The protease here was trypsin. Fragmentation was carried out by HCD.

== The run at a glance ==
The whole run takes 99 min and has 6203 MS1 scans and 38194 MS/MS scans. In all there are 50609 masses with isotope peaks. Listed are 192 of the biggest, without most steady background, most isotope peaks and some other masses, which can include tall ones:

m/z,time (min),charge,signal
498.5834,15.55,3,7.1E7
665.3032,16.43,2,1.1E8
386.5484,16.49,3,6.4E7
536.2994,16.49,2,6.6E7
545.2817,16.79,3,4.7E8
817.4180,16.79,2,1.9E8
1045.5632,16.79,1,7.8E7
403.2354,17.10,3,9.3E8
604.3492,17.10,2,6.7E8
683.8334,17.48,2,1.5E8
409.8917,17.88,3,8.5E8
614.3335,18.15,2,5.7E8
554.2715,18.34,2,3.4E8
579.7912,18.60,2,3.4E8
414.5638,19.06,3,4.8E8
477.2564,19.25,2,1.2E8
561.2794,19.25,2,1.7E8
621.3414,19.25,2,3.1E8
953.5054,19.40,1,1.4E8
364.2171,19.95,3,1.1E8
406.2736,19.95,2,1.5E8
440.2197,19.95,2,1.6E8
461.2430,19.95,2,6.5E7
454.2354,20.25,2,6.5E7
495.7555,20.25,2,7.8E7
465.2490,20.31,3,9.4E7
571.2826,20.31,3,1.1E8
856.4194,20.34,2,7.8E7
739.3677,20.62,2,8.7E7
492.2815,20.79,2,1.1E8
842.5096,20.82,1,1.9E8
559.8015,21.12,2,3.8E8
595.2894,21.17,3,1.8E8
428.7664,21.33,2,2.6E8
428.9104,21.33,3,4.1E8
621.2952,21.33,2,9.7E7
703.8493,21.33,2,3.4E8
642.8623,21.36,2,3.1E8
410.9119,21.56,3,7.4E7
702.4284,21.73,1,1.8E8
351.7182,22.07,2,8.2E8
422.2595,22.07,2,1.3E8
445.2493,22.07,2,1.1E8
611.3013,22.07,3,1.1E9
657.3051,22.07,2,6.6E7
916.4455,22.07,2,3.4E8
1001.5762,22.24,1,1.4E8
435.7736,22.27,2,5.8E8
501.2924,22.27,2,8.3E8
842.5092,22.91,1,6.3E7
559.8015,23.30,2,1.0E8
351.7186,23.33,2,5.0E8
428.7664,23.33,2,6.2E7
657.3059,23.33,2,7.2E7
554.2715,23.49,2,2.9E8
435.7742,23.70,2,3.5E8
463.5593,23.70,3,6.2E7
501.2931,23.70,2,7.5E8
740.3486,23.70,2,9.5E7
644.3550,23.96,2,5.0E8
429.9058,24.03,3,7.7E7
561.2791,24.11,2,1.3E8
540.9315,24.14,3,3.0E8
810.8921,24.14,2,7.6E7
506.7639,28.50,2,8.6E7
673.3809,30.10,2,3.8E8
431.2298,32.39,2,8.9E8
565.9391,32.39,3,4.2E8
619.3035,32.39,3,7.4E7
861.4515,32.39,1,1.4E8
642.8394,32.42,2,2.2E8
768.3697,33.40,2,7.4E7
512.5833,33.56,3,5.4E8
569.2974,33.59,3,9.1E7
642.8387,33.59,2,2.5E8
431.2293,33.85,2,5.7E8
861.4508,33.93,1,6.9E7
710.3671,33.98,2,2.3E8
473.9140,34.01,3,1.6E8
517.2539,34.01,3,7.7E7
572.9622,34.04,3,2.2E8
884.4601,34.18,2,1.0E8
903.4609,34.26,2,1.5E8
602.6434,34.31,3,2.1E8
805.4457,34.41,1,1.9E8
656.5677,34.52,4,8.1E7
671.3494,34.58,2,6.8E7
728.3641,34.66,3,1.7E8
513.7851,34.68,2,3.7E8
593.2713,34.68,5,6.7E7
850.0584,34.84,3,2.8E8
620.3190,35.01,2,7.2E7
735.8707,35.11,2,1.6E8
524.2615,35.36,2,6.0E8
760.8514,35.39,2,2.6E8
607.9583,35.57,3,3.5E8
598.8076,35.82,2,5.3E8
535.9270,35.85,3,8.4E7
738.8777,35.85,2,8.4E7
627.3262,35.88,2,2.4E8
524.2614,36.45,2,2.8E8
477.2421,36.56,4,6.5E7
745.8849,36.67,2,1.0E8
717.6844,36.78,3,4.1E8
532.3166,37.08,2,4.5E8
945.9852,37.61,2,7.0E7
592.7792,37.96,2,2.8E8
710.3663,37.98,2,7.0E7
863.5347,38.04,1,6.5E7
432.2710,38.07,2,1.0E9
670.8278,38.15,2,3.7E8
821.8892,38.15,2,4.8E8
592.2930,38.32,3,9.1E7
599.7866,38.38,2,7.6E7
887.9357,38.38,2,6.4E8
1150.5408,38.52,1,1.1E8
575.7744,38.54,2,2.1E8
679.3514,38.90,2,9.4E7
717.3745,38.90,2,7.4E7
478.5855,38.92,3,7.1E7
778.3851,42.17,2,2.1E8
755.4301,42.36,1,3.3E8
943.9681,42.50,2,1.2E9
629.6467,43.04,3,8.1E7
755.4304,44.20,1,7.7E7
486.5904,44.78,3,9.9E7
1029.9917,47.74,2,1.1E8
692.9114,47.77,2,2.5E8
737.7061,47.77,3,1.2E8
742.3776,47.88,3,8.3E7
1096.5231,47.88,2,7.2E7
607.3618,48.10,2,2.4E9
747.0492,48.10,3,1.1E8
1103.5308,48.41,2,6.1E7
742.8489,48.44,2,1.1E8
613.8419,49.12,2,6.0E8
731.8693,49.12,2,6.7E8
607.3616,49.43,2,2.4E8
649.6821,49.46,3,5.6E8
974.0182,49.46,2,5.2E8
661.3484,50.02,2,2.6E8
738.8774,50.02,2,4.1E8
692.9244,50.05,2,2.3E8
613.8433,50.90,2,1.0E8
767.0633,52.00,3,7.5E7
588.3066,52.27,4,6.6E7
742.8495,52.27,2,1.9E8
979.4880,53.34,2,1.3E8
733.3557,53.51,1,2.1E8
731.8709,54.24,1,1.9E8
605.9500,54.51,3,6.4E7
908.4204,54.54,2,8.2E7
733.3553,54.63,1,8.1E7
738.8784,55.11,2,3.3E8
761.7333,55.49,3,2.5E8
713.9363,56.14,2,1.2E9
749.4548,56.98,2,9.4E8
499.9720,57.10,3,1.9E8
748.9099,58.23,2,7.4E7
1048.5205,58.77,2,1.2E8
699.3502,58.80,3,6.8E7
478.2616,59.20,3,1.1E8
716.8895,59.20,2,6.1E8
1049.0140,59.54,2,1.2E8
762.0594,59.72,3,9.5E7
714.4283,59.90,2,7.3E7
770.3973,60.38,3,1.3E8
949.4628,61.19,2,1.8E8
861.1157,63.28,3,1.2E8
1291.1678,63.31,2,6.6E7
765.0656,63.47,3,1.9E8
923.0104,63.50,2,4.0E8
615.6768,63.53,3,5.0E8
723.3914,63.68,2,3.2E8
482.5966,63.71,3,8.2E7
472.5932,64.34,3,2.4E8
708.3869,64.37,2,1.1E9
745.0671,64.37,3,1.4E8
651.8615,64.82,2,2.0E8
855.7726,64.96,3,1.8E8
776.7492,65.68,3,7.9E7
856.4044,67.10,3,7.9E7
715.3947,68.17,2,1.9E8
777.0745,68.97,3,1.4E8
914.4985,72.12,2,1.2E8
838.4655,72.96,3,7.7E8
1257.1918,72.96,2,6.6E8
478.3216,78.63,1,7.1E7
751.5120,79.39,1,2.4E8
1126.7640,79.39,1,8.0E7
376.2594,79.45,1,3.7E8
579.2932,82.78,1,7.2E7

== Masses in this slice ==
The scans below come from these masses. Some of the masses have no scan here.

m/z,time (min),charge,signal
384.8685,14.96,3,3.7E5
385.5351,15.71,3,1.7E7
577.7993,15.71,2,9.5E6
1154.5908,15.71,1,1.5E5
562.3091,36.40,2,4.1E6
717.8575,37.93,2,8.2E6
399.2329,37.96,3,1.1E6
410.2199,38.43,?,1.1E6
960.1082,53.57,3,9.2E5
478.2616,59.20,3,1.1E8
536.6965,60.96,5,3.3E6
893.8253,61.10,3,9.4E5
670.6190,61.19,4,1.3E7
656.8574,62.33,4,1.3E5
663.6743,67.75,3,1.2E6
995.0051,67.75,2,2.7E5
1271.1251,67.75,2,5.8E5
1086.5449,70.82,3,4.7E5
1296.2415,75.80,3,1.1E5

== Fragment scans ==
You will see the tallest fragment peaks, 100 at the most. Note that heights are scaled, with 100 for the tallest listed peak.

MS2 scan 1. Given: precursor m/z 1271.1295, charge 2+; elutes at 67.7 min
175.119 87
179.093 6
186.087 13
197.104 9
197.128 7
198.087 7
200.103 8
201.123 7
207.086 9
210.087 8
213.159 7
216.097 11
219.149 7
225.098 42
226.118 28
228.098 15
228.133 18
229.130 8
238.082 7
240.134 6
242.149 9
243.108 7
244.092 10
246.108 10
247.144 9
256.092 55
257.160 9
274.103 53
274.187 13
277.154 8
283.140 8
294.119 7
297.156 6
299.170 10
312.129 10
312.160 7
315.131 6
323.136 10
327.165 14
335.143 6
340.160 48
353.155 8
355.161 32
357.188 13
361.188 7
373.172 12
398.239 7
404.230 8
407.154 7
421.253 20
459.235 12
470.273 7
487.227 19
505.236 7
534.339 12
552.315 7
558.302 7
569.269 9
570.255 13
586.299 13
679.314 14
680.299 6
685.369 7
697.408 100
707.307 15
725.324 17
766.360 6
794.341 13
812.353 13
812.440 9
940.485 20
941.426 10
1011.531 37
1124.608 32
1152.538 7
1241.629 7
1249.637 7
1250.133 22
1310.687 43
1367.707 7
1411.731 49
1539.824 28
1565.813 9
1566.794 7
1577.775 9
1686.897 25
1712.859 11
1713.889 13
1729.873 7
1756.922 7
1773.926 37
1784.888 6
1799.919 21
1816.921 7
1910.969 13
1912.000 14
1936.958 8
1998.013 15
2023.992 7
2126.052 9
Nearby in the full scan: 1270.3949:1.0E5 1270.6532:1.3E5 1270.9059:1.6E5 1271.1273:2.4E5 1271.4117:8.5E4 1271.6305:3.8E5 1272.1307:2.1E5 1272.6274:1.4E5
Marked peaks: nothing assigned
Rank 1: no reliable match

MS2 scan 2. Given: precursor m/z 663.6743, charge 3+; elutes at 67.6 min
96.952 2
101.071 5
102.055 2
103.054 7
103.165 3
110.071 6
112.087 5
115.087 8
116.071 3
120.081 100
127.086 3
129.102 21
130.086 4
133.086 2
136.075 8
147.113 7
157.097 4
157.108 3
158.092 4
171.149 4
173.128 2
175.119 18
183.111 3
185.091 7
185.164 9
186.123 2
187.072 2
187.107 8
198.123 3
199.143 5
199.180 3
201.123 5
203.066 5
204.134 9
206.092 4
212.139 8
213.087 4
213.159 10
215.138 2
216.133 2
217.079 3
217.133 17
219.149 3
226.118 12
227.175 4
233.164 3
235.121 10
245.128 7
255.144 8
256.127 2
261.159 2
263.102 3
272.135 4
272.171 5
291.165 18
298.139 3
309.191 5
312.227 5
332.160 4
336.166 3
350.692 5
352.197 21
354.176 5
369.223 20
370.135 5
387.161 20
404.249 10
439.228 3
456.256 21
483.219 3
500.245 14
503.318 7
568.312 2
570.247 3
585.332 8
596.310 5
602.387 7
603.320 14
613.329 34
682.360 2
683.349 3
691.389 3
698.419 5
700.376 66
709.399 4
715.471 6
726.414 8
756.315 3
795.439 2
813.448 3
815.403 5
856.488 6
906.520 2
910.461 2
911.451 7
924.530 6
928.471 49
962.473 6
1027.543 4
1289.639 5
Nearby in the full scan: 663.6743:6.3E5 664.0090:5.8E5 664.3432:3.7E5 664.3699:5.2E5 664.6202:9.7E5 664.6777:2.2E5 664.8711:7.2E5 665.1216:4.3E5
Marked peaks:
175.119	y1
272.171	y2
369.223	y3
456.256	y4
603.320	y5
700.376	y6
350.692	y6²⁺
815.403	y7
962.473	y8
272.135	b2
387.161	b3
500.245	b4
613.329	b5
726.414	b6
813.448	b7
928.471	b8
1027.543	b9
1289.639	b11
157.108	y1-H2O
158.092	y1-NH3
255.144	y2-NH3
352.197	y3-NH3
439.228	y4-NH3
682.360	y6-H2O
683.349	y6-NH3
370.135	b3-NH3
483.219	b4-NH3
795.439	b7-H2O
910.461	b8-H2O
911.451	b8-NH3
585.332	a5
698.419	a6
157.097	int(SP-CO)
173.128	int(LS-CO)
183.111	int(LS-H2O)
185.091	int(SP)
199.180	int(LL-CO)
201.123	int(LS)
203.066	int(SD)
213.087	int(DP)
217.133	int(PF-CO)
227.175	int(LL)
245.128	int(PF)
263.102	int(FD)
332.160	int(PFS)
112.087	imm. R-NH3
120.081	imm. F
Rank 1: RDDLLLSDVFDPFSPPR [99%]
Probable second peptide in the scan: SKPHTIFLPQQTDADFILVVLSGK (4+), giving y1 147.113, y2 204.134, b2 216.133, y3 291.165, y4 404.249, y5 503.318, y6 602.387, y7 715.471, b8 924.530

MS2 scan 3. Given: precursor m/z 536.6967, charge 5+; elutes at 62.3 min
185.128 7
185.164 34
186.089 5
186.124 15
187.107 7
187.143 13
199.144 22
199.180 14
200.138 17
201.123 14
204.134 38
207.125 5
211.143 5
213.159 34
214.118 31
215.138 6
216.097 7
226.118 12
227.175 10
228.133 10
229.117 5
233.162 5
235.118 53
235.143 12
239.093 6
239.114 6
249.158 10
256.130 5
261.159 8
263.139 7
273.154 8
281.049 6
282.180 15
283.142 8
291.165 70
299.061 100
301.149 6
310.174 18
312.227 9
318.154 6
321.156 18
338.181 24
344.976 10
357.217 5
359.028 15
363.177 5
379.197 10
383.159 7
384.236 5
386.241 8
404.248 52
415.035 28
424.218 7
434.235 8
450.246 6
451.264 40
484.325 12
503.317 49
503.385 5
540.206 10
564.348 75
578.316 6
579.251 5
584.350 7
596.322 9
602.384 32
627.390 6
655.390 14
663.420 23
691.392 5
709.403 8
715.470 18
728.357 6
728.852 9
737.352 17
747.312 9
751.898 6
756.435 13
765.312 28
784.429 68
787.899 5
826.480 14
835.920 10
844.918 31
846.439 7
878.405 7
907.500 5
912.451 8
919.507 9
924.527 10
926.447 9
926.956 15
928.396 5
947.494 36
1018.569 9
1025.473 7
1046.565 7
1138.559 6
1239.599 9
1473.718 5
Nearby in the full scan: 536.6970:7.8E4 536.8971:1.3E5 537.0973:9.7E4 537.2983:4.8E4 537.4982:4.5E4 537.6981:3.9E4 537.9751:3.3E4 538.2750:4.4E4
Marked peaks:
204.134	y2
291.165	y3
404.248	y4
503.317	y5
602.384	y6
715.470	y7
450.246	b4
924.527	b8
844.918	b15²⁺
926.447	b16²⁺
186.124	y2-H2O
187.107	y2-NH3
273.154	y3-H2O
386.241	y4-H2O
907.500	b8-NH3
835.920	b15-H2O²⁺
312.227	int(LVV)
363.177	int(PQH)
579.251	int(PQHTD)
596.322	int(PHTIF)
709.403	int(PHTIFL)
926.956	b16²⁺ 13C
Rank 1: SKPHTIFLPQHTDADYILVVLSGK [90%]

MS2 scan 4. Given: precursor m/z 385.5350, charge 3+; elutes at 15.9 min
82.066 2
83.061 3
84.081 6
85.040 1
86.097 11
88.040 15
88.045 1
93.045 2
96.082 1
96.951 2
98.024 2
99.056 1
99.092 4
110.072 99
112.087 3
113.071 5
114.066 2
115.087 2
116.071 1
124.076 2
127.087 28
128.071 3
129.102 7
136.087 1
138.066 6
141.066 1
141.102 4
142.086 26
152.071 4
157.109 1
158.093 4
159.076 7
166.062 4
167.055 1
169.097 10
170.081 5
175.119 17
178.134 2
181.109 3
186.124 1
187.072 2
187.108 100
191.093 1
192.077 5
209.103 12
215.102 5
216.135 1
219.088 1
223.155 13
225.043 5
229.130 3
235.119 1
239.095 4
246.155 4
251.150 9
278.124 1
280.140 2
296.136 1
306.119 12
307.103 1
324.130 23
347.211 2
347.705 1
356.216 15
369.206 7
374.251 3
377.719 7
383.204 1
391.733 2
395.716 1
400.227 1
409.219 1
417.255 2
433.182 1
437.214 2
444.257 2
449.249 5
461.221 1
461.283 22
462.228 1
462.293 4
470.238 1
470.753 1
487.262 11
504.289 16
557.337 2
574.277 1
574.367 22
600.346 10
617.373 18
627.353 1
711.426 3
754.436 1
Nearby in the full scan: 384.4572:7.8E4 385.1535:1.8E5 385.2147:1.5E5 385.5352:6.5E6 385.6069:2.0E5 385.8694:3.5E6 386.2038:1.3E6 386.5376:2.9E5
Marked peaks:
175.119	y1
246.155	y2
417.255	y3
504.289	y4
617.373	y5
754.436	y6
377.719	y6²⁺
470.753	y8²⁺
215.102	b2
157.109	y1-H2O
158.093	y1-NH3
229.130	y2-NH3
400.227	y3-NH3
487.262	y4-NH3
600.346	y5-NH3
369.206	y6-NH3²⁺
88.040	a1
187.108	a2
159.076	int(DA-CO)
181.109	int(AH-CO)
187.072	int(DA)
209.103	int(AH)
223.155	int(HL-CO)
251.150	int(HL)
324.130	int(DAH)
409.219	int(AHLS)
437.214	int(DAHL)
86.097	imm. L/I
110.072	imm. H
112.087	imm. R-NH3
Rank 1: DVDAHLSK[Carbamyl]AR [75%] or [Carbamyl]-DVDAHLSKAR [5%]
The peaks do not settle the modification site.

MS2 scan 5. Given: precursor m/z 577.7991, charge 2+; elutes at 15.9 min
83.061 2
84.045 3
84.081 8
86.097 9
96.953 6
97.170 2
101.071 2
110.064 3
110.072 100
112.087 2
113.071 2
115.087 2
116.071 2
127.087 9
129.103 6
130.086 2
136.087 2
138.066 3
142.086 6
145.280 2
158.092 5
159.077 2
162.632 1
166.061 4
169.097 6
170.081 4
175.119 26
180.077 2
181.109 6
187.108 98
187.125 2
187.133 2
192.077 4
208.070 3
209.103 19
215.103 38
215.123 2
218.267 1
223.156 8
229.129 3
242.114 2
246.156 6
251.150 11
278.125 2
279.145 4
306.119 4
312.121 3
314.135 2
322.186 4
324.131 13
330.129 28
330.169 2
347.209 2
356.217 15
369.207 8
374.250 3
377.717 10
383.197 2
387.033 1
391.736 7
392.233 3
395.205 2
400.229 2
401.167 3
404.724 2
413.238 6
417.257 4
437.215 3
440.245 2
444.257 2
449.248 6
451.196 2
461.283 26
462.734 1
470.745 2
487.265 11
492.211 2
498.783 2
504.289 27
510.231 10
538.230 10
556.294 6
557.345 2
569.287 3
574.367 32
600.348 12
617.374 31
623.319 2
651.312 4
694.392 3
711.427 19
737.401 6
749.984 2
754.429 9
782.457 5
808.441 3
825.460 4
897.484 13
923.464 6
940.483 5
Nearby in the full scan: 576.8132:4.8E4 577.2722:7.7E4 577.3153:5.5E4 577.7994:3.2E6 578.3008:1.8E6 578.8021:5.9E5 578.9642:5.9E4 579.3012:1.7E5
Marked peaks:
175.119	y1
246.156	y2
417.257	y3
504.289	y4
617.374	y5
754.429	y6
377.717	y6²⁺
413.238	y7²⁺
215.103	b2
330.129	b3
401.167	b4
538.230	b5
651.312	b6
158.092	y1-NH3
229.129	y2-NH3
400.229	y3-NH3
487.265	y4-NH3
600.348	y5-NH3
737.401	y6-NH3
369.207	y6-NH3²⁺
808.441	y7-NH3
404.724	y7-NH3²⁺
923.464	y8-NH3
312.121	b3-H2O
187.108	a2
510.231	a5
623.319	a6
569.287	parent-NH3²⁺
181.109	int(AH-CO)
209.103	int(AH)
223.156	int(HL-CO)
251.150	int(HL)
322.186	int(AHL)
324.131	int(DAH)
437.215	int(DAHL)
86.097	imm. L/I
110.072	imm. H
112.087	imm. R-NH3
Rank 1: DVDAHLSK[Carbamyl]AR [90%]

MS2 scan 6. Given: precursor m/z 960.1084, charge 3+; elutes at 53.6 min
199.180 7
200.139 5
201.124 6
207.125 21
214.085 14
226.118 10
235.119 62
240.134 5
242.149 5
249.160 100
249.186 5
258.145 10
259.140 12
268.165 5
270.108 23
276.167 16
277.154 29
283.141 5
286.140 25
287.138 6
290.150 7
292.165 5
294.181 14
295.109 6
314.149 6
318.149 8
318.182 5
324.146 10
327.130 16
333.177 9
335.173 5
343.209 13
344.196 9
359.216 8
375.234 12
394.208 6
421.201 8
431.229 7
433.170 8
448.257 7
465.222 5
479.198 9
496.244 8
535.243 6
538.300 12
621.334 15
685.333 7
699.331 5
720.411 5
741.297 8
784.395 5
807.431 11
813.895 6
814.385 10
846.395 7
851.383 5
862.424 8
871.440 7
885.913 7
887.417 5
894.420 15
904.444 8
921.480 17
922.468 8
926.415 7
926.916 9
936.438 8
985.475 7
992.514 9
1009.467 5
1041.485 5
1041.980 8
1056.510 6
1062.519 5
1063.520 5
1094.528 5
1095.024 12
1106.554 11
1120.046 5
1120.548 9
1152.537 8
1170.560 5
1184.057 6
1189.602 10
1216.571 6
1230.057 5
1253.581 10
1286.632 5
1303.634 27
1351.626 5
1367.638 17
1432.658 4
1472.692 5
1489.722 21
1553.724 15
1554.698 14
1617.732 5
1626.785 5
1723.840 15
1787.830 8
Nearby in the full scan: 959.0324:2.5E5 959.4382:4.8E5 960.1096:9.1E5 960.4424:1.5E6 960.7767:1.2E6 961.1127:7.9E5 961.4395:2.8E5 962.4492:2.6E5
Marked peaks: nothing assigned
Rank 1: no confident match

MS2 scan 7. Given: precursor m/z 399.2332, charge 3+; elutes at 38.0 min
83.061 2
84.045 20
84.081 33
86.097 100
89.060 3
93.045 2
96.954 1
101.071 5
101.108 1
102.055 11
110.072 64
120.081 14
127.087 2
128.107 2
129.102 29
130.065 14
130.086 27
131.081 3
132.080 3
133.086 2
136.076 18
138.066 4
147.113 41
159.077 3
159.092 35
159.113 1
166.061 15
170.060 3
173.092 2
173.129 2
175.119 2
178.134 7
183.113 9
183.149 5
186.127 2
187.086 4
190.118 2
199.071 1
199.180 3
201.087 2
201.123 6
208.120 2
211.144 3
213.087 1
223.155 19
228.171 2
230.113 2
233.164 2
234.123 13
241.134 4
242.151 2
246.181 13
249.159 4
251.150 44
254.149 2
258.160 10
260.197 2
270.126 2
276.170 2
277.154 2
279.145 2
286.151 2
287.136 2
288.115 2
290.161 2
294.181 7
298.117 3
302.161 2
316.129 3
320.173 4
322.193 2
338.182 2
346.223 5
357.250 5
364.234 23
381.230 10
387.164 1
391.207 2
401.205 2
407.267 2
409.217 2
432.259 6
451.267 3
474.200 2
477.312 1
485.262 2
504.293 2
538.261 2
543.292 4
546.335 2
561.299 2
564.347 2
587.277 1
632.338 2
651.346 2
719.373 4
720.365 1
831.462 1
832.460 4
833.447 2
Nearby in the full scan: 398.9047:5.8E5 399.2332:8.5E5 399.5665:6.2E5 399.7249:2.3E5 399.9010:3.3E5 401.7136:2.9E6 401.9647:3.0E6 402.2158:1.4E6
Marked peaks:
147.113	y1
246.181	y2
432.259	y3
561.299	y4
632.338	y5
719.373	y6
832.460	y7
485.262	y8²⁺
364.234	b3
477.312	b4
564.347	b5
129.102	y1-H2O
130.086	y1-NH3
228.171	y2-H2O
208.120	y3-NH3²⁺
543.292	y4-H2O
346.223	b3-H2O
546.335	b5-H2O
199.180	a2
131.081	int(SA-CO)
159.077	int(SA)
173.092	int(AQ[Deamidated]-CO)
173.129	int(LS-CO)
183.113	int(LS-H2O)
201.087	int(AQ[Deamidated])
201.123	int(LS)
223.155	int(LH-CO)
251.150	int(LH)
316.129	int(Q[Deamidated]W)
320.173	int(HLS-H2O)
338.182	int(HLS)
387.164	int(AQ[Deamidated]W)
401.205	int(LSAQ[Deamidated])
409.217	int(HLSA)
451.267	int(LHLS)
474.200	int(SAQ[Deamidated]W)
84.081	imm. K-NH3
86.097	imm. L/I
101.108	imm. K
110.072	imm. H
159.092	imm. W
Rank 1: LLHLSAQ[Deamidated]WVK [99%]

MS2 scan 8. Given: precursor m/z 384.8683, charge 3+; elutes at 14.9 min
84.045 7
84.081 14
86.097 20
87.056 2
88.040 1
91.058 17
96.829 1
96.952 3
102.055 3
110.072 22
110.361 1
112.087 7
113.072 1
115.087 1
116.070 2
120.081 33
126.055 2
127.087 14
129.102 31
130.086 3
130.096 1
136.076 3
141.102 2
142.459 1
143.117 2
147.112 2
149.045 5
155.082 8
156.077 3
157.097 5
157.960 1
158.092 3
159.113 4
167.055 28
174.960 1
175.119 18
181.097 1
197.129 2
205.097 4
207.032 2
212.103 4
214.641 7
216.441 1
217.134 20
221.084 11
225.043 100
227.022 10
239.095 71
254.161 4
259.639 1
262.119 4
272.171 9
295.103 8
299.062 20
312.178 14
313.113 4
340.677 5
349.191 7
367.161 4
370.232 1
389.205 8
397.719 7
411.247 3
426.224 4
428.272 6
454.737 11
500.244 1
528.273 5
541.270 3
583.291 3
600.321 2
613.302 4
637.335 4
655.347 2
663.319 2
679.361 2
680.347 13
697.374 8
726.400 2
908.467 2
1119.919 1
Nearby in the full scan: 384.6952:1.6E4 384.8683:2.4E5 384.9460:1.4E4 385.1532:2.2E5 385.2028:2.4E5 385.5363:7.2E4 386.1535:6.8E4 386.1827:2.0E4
Marked peaks:
175.119	y1
272.171	y2
428.272	y3
214.641	y3²⁺
600.321	y5
697.374	y6
349.191	y6²⁺
397.719	y7²⁺
426.224	y8²⁺
908.467	y9
454.737	y9²⁺
528.273	y10²⁺
158.092	y1-NH3
254.161	y2-H2O
411.247	y3-NH3
583.291	y5-NH3
679.361	y6-H2O
680.347	y6-NH3
340.677	y6-NH3²⁺
389.205	y7-NH3²⁺
217.134	a2
212.103	int(GGP)
262.119	int(FGG)
367.161	int(PPGD)
88.040	imm. D
112.087	imm. R-NH3
120.081	imm. F
Rank 1: PFGGPPGDRPR [99%]

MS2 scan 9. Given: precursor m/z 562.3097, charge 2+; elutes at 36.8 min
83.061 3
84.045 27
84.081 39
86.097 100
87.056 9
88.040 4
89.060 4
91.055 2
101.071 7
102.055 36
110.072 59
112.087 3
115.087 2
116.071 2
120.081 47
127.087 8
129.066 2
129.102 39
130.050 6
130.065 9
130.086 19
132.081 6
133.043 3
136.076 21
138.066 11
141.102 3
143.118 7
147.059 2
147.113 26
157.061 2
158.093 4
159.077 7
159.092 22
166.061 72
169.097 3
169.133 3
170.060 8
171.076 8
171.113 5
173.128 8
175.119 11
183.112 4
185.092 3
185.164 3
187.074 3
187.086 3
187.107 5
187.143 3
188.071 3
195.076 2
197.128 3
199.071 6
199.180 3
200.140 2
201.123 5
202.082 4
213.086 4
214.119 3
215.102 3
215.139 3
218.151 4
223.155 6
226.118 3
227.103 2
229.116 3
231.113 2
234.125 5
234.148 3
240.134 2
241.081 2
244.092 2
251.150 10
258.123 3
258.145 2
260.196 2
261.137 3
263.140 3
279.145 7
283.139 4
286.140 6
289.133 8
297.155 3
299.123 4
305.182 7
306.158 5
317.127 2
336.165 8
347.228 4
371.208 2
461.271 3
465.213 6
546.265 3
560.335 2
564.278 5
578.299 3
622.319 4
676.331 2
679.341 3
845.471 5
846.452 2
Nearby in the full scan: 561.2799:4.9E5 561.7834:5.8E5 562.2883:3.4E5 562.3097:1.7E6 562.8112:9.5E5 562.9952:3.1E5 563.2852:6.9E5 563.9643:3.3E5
Marked peaks:
147.113	y1
260.196	y2
347.228	y3
461.271	y4
560.335	y5
845.471	y8
166.061	b1
279.145	b2
336.165	b3
564.278	b5
129.102	y1-H2O
130.086	y1-NH3
261.137	b2-H2O
546.265	b5-H2O
138.066	a1
251.150	a2
286.140	int(GID)
84.081	imm. K-NH3
86.097	imm. L/I
87.056	imm. N
88.040	imm. D
110.072	imm. H
Rank 1: [Formyl]-HIGIDVNSIK [90%]

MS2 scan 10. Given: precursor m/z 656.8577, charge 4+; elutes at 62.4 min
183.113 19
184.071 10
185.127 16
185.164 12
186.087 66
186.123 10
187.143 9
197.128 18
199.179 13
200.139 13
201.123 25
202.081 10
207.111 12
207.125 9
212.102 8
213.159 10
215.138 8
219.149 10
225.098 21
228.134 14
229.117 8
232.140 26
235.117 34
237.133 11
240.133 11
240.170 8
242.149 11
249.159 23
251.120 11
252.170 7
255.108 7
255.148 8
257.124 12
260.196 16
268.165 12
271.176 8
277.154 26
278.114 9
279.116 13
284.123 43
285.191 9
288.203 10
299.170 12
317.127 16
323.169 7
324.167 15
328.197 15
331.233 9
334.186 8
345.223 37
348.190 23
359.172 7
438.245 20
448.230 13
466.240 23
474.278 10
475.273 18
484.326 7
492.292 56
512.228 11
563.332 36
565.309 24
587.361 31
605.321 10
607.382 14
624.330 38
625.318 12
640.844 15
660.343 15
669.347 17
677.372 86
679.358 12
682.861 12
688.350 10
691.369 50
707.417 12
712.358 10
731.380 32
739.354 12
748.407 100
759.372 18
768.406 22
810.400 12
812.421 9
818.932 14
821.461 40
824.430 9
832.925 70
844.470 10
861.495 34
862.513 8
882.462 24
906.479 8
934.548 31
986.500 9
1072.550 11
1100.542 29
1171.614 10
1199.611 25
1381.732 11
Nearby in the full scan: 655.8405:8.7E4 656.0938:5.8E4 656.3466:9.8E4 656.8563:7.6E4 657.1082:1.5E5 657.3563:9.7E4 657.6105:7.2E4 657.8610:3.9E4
Marked peaks:
288.203	y2
345.223	y3
492.292	y4
563.332	y5
677.372	y6
748.407	y7
861.495	y8
242.149	b3
466.240	b5
565.309	b6
906.479	b9
605.321	b11²⁺
640.844	b12²⁺
1381.732	b13
691.369	b13²⁺
768.406	b15²⁺
832.925	b16²⁺
882.462	b17²⁺
271.176	y2-NH3
328.197	y3-NH3
474.278	y4-H2O
660.343	y6-NH3
731.380	y7-NH3
844.470	y8-NH3
448.230	b5-H2O
682.861	b13-NH3²⁺
438.245	a5
185.127	int(LA)
185.164	int(VL-CO)
186.087	int(AN)
200.139	int(QV-CO)
201.123	int(EV-CO)
213.159	int(VL)
225.098	int(SH)
228.134	int(QV)
229.117	int(EV)
237.133	int(HV)
257.124	int(ANA)
284.123	int(PGE)
299.170	int(LAN)
324.167	int(VSH)
Rank 1: AAVSHVNQVFRATPGEVLANAFGLR [99%]

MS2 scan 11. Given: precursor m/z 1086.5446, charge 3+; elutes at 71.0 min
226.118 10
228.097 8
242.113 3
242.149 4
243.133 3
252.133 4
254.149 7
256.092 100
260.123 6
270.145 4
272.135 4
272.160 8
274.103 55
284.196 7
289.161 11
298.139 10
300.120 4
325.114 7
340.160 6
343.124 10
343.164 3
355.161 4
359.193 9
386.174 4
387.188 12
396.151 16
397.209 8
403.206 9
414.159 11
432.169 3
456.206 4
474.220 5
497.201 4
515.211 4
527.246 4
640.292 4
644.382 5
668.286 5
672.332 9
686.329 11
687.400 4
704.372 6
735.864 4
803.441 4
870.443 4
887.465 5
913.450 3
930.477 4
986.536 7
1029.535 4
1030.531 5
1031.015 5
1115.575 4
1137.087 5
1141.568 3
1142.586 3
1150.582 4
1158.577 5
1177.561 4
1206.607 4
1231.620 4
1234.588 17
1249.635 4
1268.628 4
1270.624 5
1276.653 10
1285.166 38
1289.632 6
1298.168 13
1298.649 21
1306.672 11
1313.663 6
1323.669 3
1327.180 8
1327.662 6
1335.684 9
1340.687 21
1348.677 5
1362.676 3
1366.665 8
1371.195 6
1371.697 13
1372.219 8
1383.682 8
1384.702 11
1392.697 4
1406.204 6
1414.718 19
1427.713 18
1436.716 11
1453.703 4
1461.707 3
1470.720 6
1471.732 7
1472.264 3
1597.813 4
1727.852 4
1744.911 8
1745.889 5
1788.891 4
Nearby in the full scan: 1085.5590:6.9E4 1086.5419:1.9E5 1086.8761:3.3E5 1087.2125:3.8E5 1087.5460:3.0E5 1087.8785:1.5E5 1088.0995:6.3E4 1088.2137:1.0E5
Marked peaks:
803.441	y15²⁺
1306.672	y25²⁺
1371.195	y26²⁺
1298.168	y25-NH3²⁺
1362.676	y26-NH3²⁺
1371.697	y26²⁺ 13C
Rank 1: [Carbamidomethyl]-GM[Oxidation]VRETGFDISVASEIMAVLALTTSLADMR [20%] or [Carbamidomethyl]-GMVRETGFDISVASEIM[Oxidation]AVLALTTSLADMR [5%] or [Carbamidomethyl]-GMVRETGFDISVASEIMAVLALTTSLADM[Oxidation]R [5%]
The peaks do not settle the modification site.

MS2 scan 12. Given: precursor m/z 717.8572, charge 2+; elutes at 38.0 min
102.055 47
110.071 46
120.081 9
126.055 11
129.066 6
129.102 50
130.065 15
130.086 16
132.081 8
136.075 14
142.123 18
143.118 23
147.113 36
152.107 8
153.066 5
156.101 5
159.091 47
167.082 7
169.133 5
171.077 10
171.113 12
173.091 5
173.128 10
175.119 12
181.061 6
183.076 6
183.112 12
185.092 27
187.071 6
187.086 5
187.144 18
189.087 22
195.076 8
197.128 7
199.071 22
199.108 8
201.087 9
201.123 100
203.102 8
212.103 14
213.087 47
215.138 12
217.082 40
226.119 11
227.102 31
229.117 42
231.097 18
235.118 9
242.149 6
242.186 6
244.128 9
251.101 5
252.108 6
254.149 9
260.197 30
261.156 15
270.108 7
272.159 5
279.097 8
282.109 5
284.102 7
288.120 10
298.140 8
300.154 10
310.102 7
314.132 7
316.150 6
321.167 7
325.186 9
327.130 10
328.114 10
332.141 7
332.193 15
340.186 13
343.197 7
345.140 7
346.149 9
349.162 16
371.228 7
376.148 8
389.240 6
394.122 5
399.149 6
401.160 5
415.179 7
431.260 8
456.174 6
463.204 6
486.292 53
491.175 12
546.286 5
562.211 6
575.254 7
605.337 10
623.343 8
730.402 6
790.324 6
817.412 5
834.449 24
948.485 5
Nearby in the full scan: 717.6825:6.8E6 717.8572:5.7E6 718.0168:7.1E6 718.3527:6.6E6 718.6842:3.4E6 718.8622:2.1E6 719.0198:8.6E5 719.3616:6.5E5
Marked peaks:
147.113	y1
261.156	y2
332.193	y3
431.260	y4
546.286	y5
730.402	y7
215.138	b2
129.102	y1-H2O
130.086	y1-NH3
244.128	y2-NH3
197.128	b2-H2O
187.144	a2
136.075	imm. Y
Rank 1: LTPDYDALDVANK [90%]
Probable second peptide in the scan: VESEAGLTETWNPNHPELK (3+), giving b2 229.117, y2 260.197, b3 316.150, y3 389.240, y4 486.292, y7 834.449, y8 948.485

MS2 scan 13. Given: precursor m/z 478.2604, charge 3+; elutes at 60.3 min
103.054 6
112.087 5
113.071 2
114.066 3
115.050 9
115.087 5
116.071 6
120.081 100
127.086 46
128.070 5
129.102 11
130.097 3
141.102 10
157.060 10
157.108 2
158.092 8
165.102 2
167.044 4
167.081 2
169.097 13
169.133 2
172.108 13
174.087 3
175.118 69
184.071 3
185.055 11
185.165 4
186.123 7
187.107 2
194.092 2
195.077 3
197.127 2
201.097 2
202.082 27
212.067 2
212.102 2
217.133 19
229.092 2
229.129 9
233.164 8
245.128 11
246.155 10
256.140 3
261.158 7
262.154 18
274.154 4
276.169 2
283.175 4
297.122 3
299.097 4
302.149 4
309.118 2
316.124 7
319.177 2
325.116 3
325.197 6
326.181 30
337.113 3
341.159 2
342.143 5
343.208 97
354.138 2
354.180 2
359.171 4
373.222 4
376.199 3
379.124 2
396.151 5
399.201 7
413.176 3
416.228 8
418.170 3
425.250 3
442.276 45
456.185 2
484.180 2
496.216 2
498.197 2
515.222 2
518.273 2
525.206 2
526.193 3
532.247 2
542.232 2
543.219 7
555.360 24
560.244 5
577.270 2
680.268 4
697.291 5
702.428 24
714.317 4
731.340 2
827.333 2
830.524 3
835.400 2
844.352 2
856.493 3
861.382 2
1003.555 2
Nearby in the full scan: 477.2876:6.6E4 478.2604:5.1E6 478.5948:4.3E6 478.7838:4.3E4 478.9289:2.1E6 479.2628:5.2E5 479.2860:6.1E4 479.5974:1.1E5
Marked peaks: nothing assigned
Rank 1: no peptide assigned

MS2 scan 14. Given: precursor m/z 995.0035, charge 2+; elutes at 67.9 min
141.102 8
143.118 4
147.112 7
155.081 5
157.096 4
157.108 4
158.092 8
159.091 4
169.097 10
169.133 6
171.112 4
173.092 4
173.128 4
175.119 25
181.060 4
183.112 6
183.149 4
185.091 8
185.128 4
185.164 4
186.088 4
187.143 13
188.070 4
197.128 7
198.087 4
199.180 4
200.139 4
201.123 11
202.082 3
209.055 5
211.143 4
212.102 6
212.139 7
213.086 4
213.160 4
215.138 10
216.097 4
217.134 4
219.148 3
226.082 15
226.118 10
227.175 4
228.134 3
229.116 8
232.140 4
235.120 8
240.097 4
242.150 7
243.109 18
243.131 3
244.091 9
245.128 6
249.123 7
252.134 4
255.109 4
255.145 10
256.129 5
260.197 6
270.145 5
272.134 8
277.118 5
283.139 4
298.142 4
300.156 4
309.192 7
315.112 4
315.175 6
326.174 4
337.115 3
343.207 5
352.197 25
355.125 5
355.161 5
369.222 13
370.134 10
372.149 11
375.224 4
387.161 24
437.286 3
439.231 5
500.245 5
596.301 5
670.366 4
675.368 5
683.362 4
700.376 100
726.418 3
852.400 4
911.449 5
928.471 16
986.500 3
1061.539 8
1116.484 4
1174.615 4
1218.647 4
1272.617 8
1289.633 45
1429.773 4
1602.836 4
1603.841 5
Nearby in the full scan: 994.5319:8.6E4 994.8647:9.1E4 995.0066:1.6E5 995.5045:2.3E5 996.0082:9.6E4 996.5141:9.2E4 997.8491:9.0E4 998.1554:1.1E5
The same neutral mass as scan 2, in a different charge state and at about the same time. Recurring here: scan 2's b3, b4, b6, b8, b11, y1, y3 and y6.
Marked peaks:
175.119	y1
369.222	y3
700.376	y6
1061.539	y9
1602.836	y14
272.134	b2
387.161	b3
500.245	b4
726.418	b6
928.471	b8
1174.615	b10
1289.633	b11
157.108	y1-H2O
158.092	y1-NH3
255.145	y2-NH3
352.197	y3-NH3
439.231	y4-NH3
255.109	b2-NH3
370.134	b3-NH3
596.301	b5-NH3
911.449	b8-NH3
1272.617	b11-NH3
986.500	parent-NH3²⁺
157.096	int(SP-CO)
173.128	int(LS-CO)
183.112	int(LS-H2O)
185.091	int(SP)
199.180	int(LL-CO)
201.123	int(LS)
213.086	int(DP)
217.134	int(PF-CO)
227.175	int(LL)
229.116	int(DL)
245.128	int(PF)
1603.841	y14 13C
Rank 1: RDDLLLSDVFDPFSPPR [99%]

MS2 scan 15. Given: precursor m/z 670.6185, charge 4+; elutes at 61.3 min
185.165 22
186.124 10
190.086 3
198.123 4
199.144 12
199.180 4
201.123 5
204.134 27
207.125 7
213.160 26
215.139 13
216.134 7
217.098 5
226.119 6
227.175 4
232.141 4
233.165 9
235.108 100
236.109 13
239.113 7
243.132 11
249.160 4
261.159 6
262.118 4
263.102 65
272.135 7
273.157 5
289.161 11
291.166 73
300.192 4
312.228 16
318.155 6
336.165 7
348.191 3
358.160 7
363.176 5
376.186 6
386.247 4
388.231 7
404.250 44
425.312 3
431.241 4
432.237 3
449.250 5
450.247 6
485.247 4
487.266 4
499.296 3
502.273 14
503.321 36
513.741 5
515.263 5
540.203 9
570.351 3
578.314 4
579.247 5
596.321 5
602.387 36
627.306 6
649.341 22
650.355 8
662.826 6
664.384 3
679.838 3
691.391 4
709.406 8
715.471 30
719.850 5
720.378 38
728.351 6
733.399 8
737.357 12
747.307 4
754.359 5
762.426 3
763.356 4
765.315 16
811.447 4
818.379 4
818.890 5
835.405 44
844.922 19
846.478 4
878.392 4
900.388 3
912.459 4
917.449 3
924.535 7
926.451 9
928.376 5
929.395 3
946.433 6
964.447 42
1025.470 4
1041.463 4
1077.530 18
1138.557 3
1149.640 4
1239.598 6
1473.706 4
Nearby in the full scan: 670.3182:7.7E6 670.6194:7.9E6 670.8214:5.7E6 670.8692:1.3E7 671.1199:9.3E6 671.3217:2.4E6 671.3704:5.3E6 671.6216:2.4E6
Same neutral mass as scan 3, at another charge. Shared peaks include that scan's b15²⁺, b16²⁺, y2, y3, y4, y5, y6 and y7.
Marked peaks:
204.134	y2
291.166	y3
404.250	y4
503.321	y5
602.387	y6
715.471	y7
216.134	b2
450.247	b4
664.384	b6
811.447	b7
924.535	b8
1149.640	b10
844.922	b15²⁺
926.451	b16²⁺
186.124	y2-H2O
273.157	y3-H2O
198.123	b2-H2O
432.237	b4-H2O
917.449	b16-H2O²⁺
300.192	int(VLS)
312.228	int(LVV)
318.155	int(PHT-H2O)
336.165	int(PHT)
363.176	int(PQH)
425.312	int(ILVV)
449.250	int(PHTI)
596.321	int(PHTIF)
709.406	int(PHTIFL)
Rank 1: SKPHTIFLPQHTDADYILVVLSGK [99%]
Probable second peptide in the scan: DFLEDAFNVNR (2+), giving b2 263.102, y2 289.161, b3 376.186, y3 388.231, y4 502.273, y5 649.341, y6 720.378, y7 835.405, y8 964.447, y9 1077.530

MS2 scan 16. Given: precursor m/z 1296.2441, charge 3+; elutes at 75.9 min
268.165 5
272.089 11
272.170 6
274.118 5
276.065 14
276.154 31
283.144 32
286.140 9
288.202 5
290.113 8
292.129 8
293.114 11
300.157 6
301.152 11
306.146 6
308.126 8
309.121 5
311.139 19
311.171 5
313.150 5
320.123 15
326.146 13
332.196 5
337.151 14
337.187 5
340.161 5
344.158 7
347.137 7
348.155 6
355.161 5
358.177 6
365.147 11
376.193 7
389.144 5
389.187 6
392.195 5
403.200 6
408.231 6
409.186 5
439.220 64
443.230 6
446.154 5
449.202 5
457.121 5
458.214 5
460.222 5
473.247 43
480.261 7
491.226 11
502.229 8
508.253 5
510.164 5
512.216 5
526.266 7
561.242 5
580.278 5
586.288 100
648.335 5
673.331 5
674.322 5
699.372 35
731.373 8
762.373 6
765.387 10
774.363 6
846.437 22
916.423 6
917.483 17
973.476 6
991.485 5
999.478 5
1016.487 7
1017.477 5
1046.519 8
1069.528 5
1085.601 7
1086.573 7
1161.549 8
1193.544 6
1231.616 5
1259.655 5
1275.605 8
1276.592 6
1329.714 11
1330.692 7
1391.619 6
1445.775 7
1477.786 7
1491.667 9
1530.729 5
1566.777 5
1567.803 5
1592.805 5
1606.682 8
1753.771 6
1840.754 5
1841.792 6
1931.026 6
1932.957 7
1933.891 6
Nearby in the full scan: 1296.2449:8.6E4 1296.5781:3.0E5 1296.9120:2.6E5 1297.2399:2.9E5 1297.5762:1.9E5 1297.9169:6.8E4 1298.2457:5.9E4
Marked peaks:
276.154	y2
439.220	y3
586.288	y4
699.372	y5
846.437	y6
917.483	y7
1046.519	y8
1161.549	y9
1275.605	y10
1491.667	y12
1606.682	y13
1753.771	y14
1840.754	y15
320.123	b3
491.226	b4
403.200	b7²⁺
673.331	b6-H2O
674.322	b6-NH3
916.423	b8-NH3
458.214	b8-H2O²⁺
1016.487	b9-H2O
1017.477	b9-NH3
292.129	a3
276.065	int(DC[Carbamidomethyl])
283.144	int(FY-CO)
286.140	int(GID)
290.113	int(GSY-H2O)
293.114	int(YE)
308.126	int(GSY)
311.139	int(FY)
326.146	int(NQT-H2O)
332.196	int(AFI)
344.158	int(NQT)
348.155	int(EAF)
365.147	int(GSYG)
408.231	int(FIF)
446.154	int(DTDN)
449.202	int(YGID)
510.164	int(DC[Carbamidomethyl]SF)
Rank 1: DGFK[Carbamyl]SLNQTIFGSYGIDC[Carbamidomethyl]SFDTDNDEAFIFYEK [85%]

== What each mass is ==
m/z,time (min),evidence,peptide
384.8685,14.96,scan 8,PFGGPPGDRPR
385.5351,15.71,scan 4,DVDAHLSK[Carbamyl]AR (uncertain)
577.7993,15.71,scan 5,DVDAHLSK[Carbamyl]AR
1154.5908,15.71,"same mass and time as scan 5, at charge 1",DVDAHLSK[Carbamyl]AR
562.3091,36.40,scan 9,[Formyl]-HIGIDVNSIK
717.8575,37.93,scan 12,LTPDYDALDVANK
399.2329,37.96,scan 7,LLHLSAQ[Deamidated]WVK
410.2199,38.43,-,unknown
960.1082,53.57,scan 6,unknown
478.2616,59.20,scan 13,unknown
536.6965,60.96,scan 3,SKPHTIFLPQHTDADYILVVLSGK
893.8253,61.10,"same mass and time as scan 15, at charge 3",SKPHTIFLPQHTDADYILVVLSGK
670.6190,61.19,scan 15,SKPHTIFLPQHTDADYILVVLSGK
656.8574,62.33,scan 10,AAVSHVNQVFRATPGEVLANAFGLR
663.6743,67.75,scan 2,RDDLLLSDVFDPFSPPR
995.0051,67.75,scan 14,RDDLLLSDVFDPFSPPR
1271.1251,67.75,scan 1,unknown
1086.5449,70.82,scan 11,[Carbamidomethyl]-GM[Oxidation]VRETGFDISVASEIMAVLALTTSLADMR (only a guess)
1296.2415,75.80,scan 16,DGFK[Carbamyl]SLNQTIFGSYGIDC[Carbamidomethyl]SFDTDNDEAFIFYEK